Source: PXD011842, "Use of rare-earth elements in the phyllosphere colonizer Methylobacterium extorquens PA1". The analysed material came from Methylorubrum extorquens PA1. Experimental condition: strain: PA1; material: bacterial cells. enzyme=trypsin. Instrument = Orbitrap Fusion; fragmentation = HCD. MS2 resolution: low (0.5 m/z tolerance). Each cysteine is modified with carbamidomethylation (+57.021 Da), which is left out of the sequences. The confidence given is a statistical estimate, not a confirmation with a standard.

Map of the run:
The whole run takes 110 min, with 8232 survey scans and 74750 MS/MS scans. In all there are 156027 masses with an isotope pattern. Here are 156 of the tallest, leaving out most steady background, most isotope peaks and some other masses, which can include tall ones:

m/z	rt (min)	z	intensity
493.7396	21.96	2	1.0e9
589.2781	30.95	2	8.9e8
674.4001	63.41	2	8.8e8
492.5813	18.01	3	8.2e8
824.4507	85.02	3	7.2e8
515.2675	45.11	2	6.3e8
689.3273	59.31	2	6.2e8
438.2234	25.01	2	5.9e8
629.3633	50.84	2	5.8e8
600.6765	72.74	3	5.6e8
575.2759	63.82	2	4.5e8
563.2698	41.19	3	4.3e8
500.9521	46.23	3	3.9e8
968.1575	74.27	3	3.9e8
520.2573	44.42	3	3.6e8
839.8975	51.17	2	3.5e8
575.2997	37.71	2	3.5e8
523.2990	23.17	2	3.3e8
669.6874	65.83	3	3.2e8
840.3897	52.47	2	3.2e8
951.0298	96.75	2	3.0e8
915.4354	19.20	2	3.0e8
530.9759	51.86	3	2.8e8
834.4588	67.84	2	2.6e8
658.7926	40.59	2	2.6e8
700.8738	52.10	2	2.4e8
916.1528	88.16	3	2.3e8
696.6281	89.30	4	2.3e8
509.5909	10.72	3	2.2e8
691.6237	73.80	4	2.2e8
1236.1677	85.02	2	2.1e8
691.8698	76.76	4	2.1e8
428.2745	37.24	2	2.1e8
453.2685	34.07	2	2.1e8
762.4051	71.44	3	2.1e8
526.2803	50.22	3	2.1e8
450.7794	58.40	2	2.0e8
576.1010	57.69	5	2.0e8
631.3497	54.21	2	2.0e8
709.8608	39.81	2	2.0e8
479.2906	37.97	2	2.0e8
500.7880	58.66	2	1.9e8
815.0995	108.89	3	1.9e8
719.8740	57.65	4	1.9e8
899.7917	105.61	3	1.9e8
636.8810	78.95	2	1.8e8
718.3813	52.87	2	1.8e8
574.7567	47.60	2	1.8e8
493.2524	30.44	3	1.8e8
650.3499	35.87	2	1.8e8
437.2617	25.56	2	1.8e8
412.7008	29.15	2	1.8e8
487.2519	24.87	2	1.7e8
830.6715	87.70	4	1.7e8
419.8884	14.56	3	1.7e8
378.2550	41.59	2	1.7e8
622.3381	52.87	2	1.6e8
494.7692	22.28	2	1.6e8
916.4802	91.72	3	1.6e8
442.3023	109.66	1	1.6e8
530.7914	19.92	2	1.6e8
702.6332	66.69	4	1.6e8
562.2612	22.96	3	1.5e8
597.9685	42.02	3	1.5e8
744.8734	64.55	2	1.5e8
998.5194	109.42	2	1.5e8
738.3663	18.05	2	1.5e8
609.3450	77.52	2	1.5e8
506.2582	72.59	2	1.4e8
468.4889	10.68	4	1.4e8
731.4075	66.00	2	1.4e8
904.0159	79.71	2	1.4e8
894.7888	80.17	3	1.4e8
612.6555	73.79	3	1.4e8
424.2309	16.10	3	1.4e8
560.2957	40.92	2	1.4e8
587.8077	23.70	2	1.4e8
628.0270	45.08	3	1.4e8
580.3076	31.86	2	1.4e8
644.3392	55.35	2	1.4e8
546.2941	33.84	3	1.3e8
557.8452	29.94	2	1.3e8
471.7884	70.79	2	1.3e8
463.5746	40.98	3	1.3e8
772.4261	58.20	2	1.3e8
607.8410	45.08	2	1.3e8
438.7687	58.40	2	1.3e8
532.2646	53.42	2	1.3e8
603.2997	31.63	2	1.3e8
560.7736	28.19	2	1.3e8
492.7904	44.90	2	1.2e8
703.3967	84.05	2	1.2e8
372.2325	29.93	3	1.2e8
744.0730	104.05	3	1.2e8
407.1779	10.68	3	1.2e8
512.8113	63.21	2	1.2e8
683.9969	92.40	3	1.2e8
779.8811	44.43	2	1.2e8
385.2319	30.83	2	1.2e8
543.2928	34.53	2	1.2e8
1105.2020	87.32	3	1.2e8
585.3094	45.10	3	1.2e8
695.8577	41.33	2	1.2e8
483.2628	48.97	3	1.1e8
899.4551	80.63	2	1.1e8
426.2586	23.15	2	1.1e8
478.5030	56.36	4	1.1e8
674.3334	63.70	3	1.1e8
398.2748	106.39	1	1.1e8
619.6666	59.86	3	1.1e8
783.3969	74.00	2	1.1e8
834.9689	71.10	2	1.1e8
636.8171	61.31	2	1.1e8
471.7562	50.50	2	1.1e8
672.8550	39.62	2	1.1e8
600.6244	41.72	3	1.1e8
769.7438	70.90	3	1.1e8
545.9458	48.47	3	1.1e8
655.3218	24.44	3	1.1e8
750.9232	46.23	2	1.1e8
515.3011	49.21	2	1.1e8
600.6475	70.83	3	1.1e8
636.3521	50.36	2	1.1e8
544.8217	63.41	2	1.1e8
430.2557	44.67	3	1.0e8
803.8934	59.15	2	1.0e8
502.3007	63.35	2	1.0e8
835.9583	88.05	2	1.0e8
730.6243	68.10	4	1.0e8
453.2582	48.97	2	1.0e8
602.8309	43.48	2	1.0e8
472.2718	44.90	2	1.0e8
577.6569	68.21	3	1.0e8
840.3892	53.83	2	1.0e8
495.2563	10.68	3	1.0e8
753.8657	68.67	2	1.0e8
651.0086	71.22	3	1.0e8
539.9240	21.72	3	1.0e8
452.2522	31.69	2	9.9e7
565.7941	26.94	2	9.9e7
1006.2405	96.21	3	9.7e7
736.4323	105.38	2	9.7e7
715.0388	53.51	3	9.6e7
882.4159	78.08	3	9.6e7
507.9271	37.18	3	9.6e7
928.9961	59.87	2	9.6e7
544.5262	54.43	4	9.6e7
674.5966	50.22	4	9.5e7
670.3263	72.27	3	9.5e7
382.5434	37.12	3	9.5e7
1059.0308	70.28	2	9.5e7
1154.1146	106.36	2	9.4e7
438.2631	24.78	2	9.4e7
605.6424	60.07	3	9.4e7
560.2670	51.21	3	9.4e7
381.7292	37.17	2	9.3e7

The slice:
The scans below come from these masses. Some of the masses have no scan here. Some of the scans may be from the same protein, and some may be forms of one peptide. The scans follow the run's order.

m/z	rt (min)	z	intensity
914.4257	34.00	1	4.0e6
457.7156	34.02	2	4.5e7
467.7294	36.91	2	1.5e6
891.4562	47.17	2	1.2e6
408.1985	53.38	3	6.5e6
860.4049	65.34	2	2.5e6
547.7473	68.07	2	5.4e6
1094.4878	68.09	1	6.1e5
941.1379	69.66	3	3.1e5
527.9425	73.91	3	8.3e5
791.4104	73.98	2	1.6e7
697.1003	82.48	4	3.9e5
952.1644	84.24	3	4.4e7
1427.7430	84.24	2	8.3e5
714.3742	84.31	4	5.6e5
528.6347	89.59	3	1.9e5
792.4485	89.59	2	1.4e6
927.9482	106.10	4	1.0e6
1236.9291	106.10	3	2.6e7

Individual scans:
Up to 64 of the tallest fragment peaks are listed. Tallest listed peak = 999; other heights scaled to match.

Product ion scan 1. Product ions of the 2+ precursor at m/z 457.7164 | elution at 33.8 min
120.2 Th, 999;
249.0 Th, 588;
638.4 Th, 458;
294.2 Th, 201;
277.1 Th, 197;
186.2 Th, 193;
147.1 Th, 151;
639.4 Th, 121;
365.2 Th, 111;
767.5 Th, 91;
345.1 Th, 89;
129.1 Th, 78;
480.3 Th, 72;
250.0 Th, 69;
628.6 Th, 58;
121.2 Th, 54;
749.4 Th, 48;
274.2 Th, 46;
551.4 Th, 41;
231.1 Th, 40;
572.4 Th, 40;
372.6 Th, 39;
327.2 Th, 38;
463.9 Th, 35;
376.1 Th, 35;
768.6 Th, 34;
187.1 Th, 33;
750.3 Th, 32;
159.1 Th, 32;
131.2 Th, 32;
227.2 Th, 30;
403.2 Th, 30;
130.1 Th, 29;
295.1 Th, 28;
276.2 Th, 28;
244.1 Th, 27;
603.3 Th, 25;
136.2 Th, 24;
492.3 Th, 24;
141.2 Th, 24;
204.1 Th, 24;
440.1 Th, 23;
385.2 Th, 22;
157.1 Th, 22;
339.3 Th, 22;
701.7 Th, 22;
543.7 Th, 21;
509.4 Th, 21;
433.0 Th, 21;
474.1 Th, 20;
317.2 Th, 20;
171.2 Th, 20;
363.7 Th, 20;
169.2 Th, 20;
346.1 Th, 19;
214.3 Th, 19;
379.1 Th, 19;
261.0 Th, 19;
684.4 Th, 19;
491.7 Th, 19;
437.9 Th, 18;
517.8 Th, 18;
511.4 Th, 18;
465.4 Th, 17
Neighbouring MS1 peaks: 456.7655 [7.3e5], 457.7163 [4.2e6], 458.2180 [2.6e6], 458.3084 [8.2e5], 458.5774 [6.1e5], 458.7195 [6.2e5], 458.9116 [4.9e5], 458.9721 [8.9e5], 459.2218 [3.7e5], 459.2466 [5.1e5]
Assignment: FESADAFK (confident, 99%)
From: Uncharacterized protein (TK0001_3166, A0A2N9AR11, Methylorubrum extorquens)
Fragment matches: 129.1: y1-H2O | 147.1: y1 | 249.0: a2 | 277.1: b2 | 294.2: y2 | 365.2: y3 | 480.3: y4 | 551.4: y5 | 603.3: b6-H2O | 638.4: y6 | 639.4: y6 13C | 749.4: y7-H2O | 767.5: y7 | 768.6: y7 13C

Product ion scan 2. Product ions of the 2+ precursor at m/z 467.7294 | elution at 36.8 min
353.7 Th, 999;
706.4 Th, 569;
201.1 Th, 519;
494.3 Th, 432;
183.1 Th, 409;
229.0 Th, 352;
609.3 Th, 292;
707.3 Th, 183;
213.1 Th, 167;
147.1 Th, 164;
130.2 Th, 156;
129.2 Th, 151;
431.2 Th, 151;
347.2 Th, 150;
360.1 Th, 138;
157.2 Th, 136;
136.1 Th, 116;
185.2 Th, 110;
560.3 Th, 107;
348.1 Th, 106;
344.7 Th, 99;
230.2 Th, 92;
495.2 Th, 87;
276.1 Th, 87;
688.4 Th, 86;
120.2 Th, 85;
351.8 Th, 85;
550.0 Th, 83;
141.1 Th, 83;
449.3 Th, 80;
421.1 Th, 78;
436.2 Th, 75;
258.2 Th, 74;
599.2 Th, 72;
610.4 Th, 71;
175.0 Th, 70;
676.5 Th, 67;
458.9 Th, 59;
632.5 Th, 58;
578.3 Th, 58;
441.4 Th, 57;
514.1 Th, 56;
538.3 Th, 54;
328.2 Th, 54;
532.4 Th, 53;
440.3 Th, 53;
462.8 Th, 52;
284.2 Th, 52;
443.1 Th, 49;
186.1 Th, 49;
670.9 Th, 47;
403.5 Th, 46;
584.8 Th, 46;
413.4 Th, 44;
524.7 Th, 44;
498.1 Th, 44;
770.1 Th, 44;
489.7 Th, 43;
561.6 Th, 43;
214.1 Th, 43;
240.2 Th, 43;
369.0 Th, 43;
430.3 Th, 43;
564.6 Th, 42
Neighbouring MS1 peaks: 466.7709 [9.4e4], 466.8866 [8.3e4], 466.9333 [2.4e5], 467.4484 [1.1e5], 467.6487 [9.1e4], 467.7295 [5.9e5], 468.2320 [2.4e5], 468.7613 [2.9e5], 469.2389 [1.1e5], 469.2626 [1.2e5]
Assignment: LDPDFAEK (confident, 99%)
From: chorismate mutase (BK022_20690, A0A1S1P272, Methylorubrum extorquens)
Fragment matches: 147.1: y1 | 201.1: a2 | 229.0: b2 | 258.2: y2-H2O | 276.1: y2 | 347.2: y3 | 353.7: y6++ | 494.3: y4 | 495.2: y4 13C | 609.3: y5 | 610.4: y5 13C | 706.4: y6 | 707.3: y6 13C

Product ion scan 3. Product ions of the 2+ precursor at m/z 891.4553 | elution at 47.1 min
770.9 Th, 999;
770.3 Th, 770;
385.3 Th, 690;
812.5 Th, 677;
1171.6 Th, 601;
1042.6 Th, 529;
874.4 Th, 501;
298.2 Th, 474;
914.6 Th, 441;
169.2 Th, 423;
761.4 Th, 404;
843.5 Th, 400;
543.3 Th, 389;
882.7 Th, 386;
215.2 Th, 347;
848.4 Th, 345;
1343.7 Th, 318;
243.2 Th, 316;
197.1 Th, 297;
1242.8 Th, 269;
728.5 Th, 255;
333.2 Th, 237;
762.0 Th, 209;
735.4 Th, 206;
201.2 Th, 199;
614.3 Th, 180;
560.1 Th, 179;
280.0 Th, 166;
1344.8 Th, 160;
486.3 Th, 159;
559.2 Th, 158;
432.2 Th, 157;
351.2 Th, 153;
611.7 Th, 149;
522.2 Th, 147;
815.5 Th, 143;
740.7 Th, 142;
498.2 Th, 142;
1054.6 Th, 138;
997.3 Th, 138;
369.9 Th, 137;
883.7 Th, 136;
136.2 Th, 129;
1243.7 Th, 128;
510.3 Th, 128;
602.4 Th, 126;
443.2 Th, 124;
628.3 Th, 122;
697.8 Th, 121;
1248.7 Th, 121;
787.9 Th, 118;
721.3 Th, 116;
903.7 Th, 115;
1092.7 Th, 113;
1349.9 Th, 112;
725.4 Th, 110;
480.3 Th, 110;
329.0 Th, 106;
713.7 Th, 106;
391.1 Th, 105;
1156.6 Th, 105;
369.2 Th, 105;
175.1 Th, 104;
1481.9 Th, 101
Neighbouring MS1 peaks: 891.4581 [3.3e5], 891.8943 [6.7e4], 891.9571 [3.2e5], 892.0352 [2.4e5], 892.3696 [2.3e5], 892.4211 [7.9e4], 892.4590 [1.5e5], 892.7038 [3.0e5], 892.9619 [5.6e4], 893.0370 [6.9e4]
Assignment: IEPVTAEQADNAGTPLR (confident, 99%)
From: Acetaldehyde dehydrogenase (BK022_09705, A0A1S1P837, Methylorubrum extorquens)
Fragment matches: 175.1: y1 | 215.2: a2 | 243.2: b2 | 385.3: y3 | 486.3: y4 | 522.2: b5-H2O or y10++ | 543.3: y5 | 614.3: y6 | 728.5: y7 | 770.9: y15++ | 843.5: y8 | 882.7: prec-H2O++ | 914.6: y9 | 1042.6: y10 | 1054.6: b10 | 1171.6: y11 | 1242.8: y12 | 1243.7: y12 13C | 1343.7: y13 | 1344.8: y13 13C

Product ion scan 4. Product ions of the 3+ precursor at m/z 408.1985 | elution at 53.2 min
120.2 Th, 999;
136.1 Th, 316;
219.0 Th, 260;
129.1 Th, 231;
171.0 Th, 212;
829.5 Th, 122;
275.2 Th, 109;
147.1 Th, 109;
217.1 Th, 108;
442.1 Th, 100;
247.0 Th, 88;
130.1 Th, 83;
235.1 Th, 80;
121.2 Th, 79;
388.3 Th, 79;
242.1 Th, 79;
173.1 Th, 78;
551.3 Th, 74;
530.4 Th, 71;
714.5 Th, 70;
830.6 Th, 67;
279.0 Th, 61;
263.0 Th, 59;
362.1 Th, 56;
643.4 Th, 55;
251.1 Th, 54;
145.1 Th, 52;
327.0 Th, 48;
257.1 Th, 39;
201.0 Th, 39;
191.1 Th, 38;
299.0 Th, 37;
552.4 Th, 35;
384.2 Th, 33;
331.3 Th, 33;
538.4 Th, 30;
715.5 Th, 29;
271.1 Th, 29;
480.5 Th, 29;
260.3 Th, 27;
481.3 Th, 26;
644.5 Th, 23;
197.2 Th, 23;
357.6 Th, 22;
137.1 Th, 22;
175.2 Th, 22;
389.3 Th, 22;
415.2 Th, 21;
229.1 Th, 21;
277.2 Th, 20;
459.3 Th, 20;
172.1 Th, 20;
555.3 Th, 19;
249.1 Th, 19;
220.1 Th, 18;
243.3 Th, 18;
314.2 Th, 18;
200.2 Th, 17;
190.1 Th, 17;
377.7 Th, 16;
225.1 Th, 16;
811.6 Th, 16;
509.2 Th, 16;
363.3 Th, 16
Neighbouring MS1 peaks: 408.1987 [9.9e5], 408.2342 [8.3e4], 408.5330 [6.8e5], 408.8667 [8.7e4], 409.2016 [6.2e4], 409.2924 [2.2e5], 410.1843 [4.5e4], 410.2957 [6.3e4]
Assignment: FDMDYYLKK (confident, 99%)
From: Uncharacterized protein (TK0001_3166, A0A2N9AR11, Methylorubrum extorquens)
Fragment matches: 120.2: immonium F | 129.1: y1-H2O | 136.1: immonium Y | 147.1: y1 | 235.1: a2 | 257.1: y2-H2O | 263.0: b2 | 275.2: y2 | 388.3: y3 | 389.3: y3 13C | 509.2: b4 | 538.4: y8++ | 551.3: y4 | 552.4: y4 13C | 714.5: y5 | 715.5: y5 13C | 829.5: y6 | 830.6: y6 13C

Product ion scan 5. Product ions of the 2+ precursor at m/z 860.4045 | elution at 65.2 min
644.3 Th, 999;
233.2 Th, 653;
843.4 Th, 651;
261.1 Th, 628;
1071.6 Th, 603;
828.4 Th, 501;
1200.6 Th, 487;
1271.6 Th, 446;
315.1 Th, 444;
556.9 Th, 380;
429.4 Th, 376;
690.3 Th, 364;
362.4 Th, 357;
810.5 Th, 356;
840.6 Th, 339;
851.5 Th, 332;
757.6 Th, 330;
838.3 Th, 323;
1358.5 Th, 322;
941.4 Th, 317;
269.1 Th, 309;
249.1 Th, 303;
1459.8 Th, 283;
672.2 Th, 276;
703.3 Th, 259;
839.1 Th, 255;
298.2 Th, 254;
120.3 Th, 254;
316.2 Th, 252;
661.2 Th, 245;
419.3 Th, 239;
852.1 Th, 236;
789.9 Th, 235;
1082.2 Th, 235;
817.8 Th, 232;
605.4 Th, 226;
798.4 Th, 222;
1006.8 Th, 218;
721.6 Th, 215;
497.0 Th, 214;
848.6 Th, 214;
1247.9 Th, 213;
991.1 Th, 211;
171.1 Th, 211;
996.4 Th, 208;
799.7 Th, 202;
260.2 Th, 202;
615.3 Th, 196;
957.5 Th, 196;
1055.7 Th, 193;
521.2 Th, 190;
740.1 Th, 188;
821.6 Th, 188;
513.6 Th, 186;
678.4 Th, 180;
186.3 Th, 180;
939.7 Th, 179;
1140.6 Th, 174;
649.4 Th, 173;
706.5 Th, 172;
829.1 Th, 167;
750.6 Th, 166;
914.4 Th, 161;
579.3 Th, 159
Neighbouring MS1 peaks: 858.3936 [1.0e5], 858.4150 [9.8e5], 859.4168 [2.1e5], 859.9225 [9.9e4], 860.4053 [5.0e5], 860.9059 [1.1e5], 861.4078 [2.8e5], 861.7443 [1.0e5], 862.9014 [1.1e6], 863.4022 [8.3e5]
Assignment: LFTSAENEALSGACHL (confident, 99%)
From: Acetaldehyde dehydrogenase (BK022_09705, A0A1S1P837, Methylorubrum extorquens)
Fragment matches: 120.3: immonium F | 233.2: a2 | 261.1: b2 | 269.1: y2 | 362.4: b3 | 429.4: y3 | 644.3: y6 | 649.4: b6 | 721.6: y14-H2O++ | 757.6: y7 | 828.4: y8 | 851.5: prec-H2O++ | 957.5: y9 | 1071.6: y10 | 1200.6: y11 | 1271.6: y12 | 1358.5: y13 | 1459.8: y14

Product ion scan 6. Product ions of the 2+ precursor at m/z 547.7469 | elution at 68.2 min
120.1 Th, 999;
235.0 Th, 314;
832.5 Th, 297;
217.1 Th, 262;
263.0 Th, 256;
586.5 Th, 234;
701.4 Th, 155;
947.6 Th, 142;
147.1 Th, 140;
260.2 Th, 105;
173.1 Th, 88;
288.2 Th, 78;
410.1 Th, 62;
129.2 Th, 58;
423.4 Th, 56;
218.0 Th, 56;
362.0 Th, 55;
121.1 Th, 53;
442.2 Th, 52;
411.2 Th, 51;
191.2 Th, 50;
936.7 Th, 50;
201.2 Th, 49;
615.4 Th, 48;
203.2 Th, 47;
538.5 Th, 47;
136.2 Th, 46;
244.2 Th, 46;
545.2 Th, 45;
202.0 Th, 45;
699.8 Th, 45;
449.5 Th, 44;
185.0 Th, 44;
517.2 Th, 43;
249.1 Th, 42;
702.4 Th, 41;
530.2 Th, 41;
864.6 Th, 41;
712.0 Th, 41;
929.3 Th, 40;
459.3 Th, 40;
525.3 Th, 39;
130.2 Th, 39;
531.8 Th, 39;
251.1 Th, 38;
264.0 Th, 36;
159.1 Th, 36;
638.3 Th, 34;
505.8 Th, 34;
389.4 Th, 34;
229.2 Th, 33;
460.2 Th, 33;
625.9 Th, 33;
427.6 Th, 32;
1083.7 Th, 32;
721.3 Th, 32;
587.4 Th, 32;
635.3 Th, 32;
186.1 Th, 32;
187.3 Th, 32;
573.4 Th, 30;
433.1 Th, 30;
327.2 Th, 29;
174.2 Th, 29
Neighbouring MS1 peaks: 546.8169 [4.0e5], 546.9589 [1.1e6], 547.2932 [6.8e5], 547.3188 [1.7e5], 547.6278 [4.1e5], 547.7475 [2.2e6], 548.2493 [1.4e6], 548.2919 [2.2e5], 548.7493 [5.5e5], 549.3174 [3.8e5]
Against scan 4, the neutral mass is about 128.09 Da lighter. Shared peaks include scan 4's b2 and y1. Moved by the same mass: scan 4's y3 to 260.2 (y2 here), y4 to 423.4 (y3 here), y5 to 586.5 (y4 here), y6 to 701.4 (y5 here).
Assignment: FDMDYYLK (confident, 99%)
From: Uncharacterized protein (TK0001_3166, A0A2N9AR11, Methylorubrum extorquens)
Fragment matches: 129.2: y1-H2O | 136.2: immonium Y | 147.1: y1 | 235.0: a2 | 260.2: y2 | 263.0: b2 | 423.4: y3 | 586.5: y4 | 587.4: y4 13C | 701.4: y5 | 702.4: y5 13C | 832.5: y6 | 947.6: y7

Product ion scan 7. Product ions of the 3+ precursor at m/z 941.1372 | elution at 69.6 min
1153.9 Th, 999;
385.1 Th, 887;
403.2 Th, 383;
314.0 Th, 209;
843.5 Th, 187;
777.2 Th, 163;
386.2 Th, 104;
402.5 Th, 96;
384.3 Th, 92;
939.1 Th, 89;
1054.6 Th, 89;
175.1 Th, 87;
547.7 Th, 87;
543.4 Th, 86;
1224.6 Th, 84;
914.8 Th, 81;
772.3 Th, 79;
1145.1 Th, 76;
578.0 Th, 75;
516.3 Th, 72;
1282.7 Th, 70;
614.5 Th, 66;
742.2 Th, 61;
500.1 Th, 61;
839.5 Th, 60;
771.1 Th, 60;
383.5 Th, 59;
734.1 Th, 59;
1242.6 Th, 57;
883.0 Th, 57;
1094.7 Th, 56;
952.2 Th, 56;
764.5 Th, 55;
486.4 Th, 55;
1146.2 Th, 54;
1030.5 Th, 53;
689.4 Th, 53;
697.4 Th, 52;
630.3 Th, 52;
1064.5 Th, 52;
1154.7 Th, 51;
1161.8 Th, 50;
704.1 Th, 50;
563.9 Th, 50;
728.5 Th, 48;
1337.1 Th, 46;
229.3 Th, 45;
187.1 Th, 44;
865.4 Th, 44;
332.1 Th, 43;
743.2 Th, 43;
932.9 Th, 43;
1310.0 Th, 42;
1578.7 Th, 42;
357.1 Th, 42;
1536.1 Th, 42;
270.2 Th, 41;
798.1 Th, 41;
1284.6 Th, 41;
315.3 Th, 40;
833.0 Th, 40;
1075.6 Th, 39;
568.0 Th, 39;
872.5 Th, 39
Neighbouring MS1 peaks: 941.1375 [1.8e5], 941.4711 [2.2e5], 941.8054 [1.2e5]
Against scan 3, this peptide measures about 1039.49 Da heavier. Recurring here: scan 3's y3, y4, y5, y6, y7, y8, y9 and y12. Moved by the same mass: that scan's b2 to 1282.7 (b12 here).
Assignment: [Formyl]-SESAIPAAERIEPVTAEQADNAGTPLR (probable, 90%)
From: Acetaldehyde dehydrogenase (BK022_09705, A0A1S1P837, Methylorubrum extorquens)
Fragment matches: 175.1: y1 | 270.2: y2-H2O | 314.0: b3-H2O | 332.1: b3 | 385.1: y3 | 386.2: y3 13C | 403.2: b4 | 486.4: y4 | 516.3: b5 | 543.4: y5 | 614.5: y6 | 728.5: y7 | 843.5: y8 | 914.8: y9 | 1153.9: y22++ | 1224.6: y12-H2O | 1242.6: y12 | 1282.7: b12

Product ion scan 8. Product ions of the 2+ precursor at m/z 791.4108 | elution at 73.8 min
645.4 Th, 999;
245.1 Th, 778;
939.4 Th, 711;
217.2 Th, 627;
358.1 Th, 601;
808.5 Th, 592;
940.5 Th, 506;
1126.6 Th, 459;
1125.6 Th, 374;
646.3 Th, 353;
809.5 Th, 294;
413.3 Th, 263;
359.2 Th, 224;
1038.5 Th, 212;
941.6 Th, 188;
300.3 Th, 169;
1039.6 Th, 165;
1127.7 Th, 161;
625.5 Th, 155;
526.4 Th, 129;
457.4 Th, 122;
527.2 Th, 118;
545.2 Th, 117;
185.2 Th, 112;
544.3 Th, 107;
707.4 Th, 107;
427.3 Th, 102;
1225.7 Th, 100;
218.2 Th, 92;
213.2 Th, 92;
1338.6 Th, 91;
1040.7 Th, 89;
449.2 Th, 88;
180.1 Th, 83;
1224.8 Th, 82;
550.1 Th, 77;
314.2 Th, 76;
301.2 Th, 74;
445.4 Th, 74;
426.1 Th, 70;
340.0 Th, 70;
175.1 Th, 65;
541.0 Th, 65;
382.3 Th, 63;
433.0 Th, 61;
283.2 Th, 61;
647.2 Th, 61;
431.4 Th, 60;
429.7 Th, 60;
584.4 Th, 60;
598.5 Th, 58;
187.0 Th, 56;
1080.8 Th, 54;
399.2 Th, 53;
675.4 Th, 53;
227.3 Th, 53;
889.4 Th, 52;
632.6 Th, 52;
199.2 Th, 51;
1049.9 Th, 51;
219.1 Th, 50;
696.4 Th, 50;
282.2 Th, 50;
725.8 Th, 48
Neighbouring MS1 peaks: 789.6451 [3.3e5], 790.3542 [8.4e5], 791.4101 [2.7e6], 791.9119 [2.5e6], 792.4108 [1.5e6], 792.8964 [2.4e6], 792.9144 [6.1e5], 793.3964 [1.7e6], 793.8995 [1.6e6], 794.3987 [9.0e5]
Assignment: MILVSVMYPSGAGTR (confident, 99%)
From: Uncharacterized protein (TK0001_3166, A0A2N9AR11, Methylorubrum extorquens)
Fragment matches: 175.1: y1 | 217.2: a2 | 245.1: b2 | 314.2: y7-H2O++ | 358.1: b3 | 457.4: b4 | 526.4: b5-H2O | 544.3: b5 | 625.5: b6-H2O | 645.4: y7 | 646.3: y7 13C | 808.5: y8 | 809.5: y8 13C | 939.4: y9 | 940.5: y9 13C | 1038.5: y10 | 1039.6: y10 13C | 1125.6: y11 | 1224.8: y12

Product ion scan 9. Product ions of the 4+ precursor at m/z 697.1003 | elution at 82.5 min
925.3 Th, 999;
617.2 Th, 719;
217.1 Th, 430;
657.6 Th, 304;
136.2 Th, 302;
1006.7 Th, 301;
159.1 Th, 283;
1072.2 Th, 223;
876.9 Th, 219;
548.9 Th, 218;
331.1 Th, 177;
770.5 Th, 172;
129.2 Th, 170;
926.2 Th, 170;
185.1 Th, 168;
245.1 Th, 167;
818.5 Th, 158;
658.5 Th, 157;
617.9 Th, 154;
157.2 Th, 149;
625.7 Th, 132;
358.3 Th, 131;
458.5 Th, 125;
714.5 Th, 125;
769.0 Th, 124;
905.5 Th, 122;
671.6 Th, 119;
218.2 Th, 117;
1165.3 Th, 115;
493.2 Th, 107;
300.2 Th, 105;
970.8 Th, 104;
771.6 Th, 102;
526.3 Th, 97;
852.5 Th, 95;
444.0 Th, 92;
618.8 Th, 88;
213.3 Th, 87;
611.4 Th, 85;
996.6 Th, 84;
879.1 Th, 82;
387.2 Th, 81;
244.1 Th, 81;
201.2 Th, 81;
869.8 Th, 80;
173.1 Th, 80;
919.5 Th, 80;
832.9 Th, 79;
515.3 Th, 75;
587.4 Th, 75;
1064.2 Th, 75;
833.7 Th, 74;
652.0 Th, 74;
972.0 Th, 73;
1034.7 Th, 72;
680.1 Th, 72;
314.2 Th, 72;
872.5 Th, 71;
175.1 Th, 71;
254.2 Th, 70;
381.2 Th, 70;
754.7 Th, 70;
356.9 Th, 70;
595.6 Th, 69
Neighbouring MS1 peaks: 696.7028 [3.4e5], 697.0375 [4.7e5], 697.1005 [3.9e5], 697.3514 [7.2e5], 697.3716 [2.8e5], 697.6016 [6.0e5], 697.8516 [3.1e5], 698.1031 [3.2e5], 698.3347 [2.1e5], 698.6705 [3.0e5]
Assignment: MILVSVMYPSGAGTRFDMDYYLKK (probable, 90%)
From: Uncharacterized protein (TK0001_3166, A0A2N9AR11, Methylorubrum extorquens)
Fragment matches: 129.2: y1-H2O | 136.2: immonium Y | 217.1: a2 | 245.1: b2 | 358.3: b3 | 617.2: y16+++ | 625.7: b12++ | 671.6: y17+++ | 714.5: y5 | 769.0: y12++ | 832.9: y14++ | 876.9: y15++ | 919.5: b8-H2O | 925.3: y16++ | 1006.7: y17++ | 1034.7: b9 | 1072.2: y18++ | 1165.3: y20++

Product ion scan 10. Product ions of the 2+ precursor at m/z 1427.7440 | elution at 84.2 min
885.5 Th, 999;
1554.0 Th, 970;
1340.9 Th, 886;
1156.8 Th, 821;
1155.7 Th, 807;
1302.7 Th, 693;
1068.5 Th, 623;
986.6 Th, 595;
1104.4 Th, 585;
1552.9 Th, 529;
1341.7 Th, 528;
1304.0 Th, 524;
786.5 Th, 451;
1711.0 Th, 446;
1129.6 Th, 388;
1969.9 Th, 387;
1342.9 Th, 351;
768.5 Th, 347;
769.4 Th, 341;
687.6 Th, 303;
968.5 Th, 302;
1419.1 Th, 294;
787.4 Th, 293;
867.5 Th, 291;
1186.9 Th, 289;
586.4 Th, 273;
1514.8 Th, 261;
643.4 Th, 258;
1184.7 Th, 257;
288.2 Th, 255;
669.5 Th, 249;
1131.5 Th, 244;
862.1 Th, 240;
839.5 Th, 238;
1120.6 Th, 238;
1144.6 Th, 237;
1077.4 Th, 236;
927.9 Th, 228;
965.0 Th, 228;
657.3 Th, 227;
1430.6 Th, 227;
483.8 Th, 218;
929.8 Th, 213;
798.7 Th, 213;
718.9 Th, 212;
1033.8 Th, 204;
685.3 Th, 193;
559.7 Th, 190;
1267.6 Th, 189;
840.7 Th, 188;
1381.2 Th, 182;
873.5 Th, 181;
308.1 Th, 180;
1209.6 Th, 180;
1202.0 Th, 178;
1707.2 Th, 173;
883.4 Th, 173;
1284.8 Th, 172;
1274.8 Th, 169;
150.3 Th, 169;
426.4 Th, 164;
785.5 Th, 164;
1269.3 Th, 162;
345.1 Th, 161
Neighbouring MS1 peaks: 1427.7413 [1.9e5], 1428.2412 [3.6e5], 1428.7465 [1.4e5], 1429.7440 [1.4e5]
Assignment: GLHDYTVVTGTGTPDGGAPPYQVVALLR (confident, 99%)
From: Uncharacterized protein (TK0001_3166, A0A2N9AR11, Methylorubrum extorquens)
Fragment matches: 288.2: y2 | 308.1: b3 | 586.4: b5 | 669.5: b6-H2O | 687.6: b6 | 768.5: b7-H2O | 786.5: b7 | 787.4: b7 13C | 798.7: y7 | 867.5: b8-H2O | 885.5: b8 | 968.5: b9-H2O | 986.6: b9 | 1144.6: b11 | 1155.7: y10 | 1284.8: b13-H2O | 1302.7: b13 | 1340.9: y13 | 1341.7: y13 13C | 1419.1: prec-H2O++ | 1514.8: b15 | 1552.9: y15 | 1711.0: y17 | 1969.9: y20

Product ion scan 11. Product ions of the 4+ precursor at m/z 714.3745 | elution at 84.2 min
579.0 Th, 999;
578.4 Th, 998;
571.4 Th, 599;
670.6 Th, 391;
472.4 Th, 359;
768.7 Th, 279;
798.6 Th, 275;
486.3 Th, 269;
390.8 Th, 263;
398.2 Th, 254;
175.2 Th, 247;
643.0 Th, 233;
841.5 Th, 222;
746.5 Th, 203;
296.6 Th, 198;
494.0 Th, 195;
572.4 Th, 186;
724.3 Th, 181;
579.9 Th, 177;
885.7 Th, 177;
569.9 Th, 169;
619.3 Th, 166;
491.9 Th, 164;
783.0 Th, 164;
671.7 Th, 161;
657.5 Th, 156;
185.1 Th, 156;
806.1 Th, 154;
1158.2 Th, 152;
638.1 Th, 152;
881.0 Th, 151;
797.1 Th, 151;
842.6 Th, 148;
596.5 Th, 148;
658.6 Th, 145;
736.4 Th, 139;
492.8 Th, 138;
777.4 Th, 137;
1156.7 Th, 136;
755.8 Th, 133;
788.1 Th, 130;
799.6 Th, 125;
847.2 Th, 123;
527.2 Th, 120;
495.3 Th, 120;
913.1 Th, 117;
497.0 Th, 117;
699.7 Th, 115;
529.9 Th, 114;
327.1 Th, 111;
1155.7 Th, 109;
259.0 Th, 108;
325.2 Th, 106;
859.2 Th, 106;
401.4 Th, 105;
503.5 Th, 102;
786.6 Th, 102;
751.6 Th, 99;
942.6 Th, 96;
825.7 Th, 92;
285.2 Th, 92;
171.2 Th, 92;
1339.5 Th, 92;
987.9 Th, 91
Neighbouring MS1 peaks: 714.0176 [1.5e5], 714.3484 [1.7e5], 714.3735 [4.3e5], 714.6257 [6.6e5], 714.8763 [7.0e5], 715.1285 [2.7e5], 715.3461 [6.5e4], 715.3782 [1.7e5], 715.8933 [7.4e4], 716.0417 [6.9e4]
Same neutral mass as scan 10, in a different charge state and at about the same time. Shared peaks include that scan's b8, y7 and y10.
Assignment: GLHDYTVVTGTGTPDGGAPPYQVVALLR (confident, 99%)
From: Uncharacterized protein (TK0001_3166, A0A2N9AR11, Methylorubrum extorquens)
Fragment matches: 171.2: b2 | 175.2: y1 | 401.4: y3 | 472.4: y4 | 494.0: b9++ | 529.9: y9++ | 571.4: y5 | 572.4: y5 13C | 578.4: y10++ | 670.6: y6 | 671.7: y6 13C | 777.4: b16-H2O++ or y15++ | 786.6: b16++ or b7 | 798.6: y7 | 799.6: y7 13C | 806.1: b17-H2O++ | 841.5: b18-H2O++ | 847.2: y17-H2O++ | 885.7: b8 | 1155.7: y10

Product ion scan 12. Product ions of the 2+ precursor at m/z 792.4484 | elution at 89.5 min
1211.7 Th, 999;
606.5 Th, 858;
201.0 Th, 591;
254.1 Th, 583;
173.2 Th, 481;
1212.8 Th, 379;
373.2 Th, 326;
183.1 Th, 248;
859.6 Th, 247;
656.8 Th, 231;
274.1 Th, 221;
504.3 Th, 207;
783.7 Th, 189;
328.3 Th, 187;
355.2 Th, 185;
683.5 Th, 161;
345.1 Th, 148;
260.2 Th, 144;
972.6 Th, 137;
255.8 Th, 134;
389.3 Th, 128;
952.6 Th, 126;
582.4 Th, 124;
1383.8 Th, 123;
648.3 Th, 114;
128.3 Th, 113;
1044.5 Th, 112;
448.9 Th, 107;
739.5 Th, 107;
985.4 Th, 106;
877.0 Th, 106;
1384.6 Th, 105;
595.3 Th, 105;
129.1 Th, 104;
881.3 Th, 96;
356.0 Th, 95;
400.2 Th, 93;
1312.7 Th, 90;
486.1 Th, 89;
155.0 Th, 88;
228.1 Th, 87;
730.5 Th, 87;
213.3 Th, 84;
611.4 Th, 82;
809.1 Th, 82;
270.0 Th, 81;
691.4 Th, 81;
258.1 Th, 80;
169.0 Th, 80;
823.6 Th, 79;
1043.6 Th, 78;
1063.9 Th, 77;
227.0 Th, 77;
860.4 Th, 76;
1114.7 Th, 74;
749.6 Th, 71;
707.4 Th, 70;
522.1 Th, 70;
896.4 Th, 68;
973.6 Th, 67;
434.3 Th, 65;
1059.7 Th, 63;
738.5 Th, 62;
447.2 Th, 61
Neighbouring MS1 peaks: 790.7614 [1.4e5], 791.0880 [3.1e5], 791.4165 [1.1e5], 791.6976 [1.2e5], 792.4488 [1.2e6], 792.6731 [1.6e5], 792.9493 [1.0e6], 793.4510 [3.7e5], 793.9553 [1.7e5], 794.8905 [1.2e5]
Assignment: VTATPAALELIDELK (confident, 99%)
From: Acetaldehyde dehydrogenase (BK022_09705, A0A1S1P837, Methylorubrum extorquens)
Fragment matches: 173.2: a2 | 183.1: b2-H2O | 201.0: b2 | 254.1: b3-H2O | 260.2: y2 | 355.2: b4-H2O | 373.2: b4 | 389.3: y3 | 504.3: y4 | 606.5: y11++ | 656.8: y12++ | 707.4: b8-H2O | 730.5: y6 | 783.7: prec-H2O++ | 859.6: y7 | 860.4: y7 13C | 972.6: y8 | 973.6: y8 13C | 1043.6: y9 | 1114.7: y10 | 1211.7: y11 | 1212.8: y11 13C | 1312.7: y12 | 1383.8: y13 | 1384.6: y13 13C

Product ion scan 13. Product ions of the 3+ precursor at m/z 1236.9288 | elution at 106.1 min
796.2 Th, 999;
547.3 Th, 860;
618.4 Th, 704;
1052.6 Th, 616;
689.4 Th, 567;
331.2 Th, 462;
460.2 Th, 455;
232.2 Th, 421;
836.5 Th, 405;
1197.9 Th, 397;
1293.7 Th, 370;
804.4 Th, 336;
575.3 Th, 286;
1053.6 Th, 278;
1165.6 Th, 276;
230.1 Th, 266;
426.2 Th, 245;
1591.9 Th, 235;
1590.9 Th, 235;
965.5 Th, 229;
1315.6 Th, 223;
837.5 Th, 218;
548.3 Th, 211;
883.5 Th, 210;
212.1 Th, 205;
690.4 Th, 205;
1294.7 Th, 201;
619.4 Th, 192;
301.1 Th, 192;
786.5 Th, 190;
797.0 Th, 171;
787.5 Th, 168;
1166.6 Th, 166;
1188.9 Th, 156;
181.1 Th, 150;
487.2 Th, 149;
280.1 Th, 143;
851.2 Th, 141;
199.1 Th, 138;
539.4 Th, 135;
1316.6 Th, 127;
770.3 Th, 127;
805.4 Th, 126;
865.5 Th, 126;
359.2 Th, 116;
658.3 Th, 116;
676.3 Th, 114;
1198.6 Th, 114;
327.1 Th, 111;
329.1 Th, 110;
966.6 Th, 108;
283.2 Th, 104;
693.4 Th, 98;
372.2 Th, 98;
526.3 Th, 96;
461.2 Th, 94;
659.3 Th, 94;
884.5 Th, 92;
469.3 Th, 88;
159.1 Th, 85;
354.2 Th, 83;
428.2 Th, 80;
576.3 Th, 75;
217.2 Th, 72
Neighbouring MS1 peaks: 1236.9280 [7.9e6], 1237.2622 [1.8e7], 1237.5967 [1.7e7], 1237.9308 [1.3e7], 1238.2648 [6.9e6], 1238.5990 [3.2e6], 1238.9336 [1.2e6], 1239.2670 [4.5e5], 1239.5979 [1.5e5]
Assignment: SAAAADGPEIFGDIPNFTDTQPTVQLSEFAASEVRG (confident, 99%)
From: Uncharacterized protein (TK0001_3166, A0A2N9AR11, Methylorubrum extorquens)
Fragment matches: 159.1: b2 | 212.1: b3-H2O | 230.1: b3 | 232.2: y2 | 283.2: b4-H2O | 301.1: b4 | 331.2: y3 | 354.2: b5-H2O | 372.2: b5 | 460.2: y4 | 461.2: y4 13C | 469.3: b6-H2O | 487.2: b6 | 526.3: b7-H2O | 547.3: y5 | 548.3: y5 13C | 618.4: y6 | 619.4: y6 13C | 689.4: y7 | 690.4: y7 13C | 770.3: b9 | 796.2: y15++ | 836.5: y8 | 837.5: y8 13C | 865.5: b10-H2O | 883.5: b10 | 884.5: b10 13C | 965.5: y9 | 966.6: y9 13C | 1052.6: y10 | 1053.6: y10 13C | 1165.6: y11 | 1166.6: y11 13C | 1197.9: y22++ | 1293.7: y12 | 1294.7: y12 13C | 1315.6: b14 | 1316.6: b14 13C | 1590.9: y15 | 1591.9: y15 13C

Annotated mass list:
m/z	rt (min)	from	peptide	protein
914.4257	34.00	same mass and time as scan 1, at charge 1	FESADAFK	Uncharacterized protein (A0A2N9AR11)
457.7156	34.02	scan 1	FESADAFK	Uncharacterized protein (A0A2N9AR11)
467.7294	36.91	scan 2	LDPDFAEK	chorismate mutase (A0A1S1P272)
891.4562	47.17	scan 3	IEPVTAEQADNAGTPLR	Acetaldehyde dehydrogenase (A0A1S1P837)
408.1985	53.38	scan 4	FDMDYYLKK	Uncharacterized protein (A0A2N9AR11)
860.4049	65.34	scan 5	LFTSAENEALSGACHL	Acetaldehyde dehydrogenase (A0A1S1P837)
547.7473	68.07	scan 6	FDMDYYLK	Uncharacterized protein (A0A2N9AR11)
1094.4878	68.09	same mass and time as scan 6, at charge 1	FDMDYYLK	Uncharacterized protein (A0A2N9AR11)
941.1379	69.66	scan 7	[Formyl]-SESAIPAAERIEPVTAEQADNAGTPLR	Acetaldehyde dehydrogenase (A0A1S1P837)
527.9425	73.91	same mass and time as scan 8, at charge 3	MILVSVMYPSGAGTR	Uncharacterized protein (A0A2N9AR11)
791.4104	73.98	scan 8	MILVSVMYPSGAGTR	Uncharacterized protein (A0A2N9AR11)
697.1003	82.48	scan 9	MILVSVMYPSGAGTRFDMDYYLKK	Uncharacterized protein (A0A2N9AR11)
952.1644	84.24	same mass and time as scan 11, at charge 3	GLHDYTVVTGTGTPDGGAPPYQVVALLR	Uncharacterized protein (A0A2N9AR11)
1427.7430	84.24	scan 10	GLHDYTVVTGTGTPDGGAPPYQVVALLR	Uncharacterized protein (A0A2N9AR11)
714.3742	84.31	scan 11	GLHDYTVVTGTGTPDGGAPPYQVVALLR	Uncharacterized protein (A0A2N9AR11)
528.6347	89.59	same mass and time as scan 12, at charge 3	VTATPAALELIDELK	Acetaldehyde dehydrogenase (A0A1S1P837)
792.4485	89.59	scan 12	VTATPAALELIDELK	Acetaldehyde dehydrogenase (A0A1S1P837)
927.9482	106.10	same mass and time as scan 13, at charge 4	SAAAADGPEIFGDIPNFTDTQPTVQLSEFAASEVRG	Uncharacterized protein (A0A2N9AR11)
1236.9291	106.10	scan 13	SAAAADGPEIFGDIPNFTDTQPTVQLSEFAASEVRG	Uncharacterized protein (A0A2N9AR11)

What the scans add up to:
- Scans 1, 4, 6, 8, 9, 10, 11 and 13: 7 peptides of Uncharacterized protein (TK0001_3166, A0A2N9AR11, Methylorubrum extorquens). These scans cover residues 1-24 and 37-108 of its 108 residues.
- Scans 3, 5, 7 and 12: 4 peptides of Acetaldehyde dehydrogenase (BK022_09705, A0A1S1P837, Methylorubrum extorquens). These scans cover residues 2-43 and 131-146 of its 146 residues.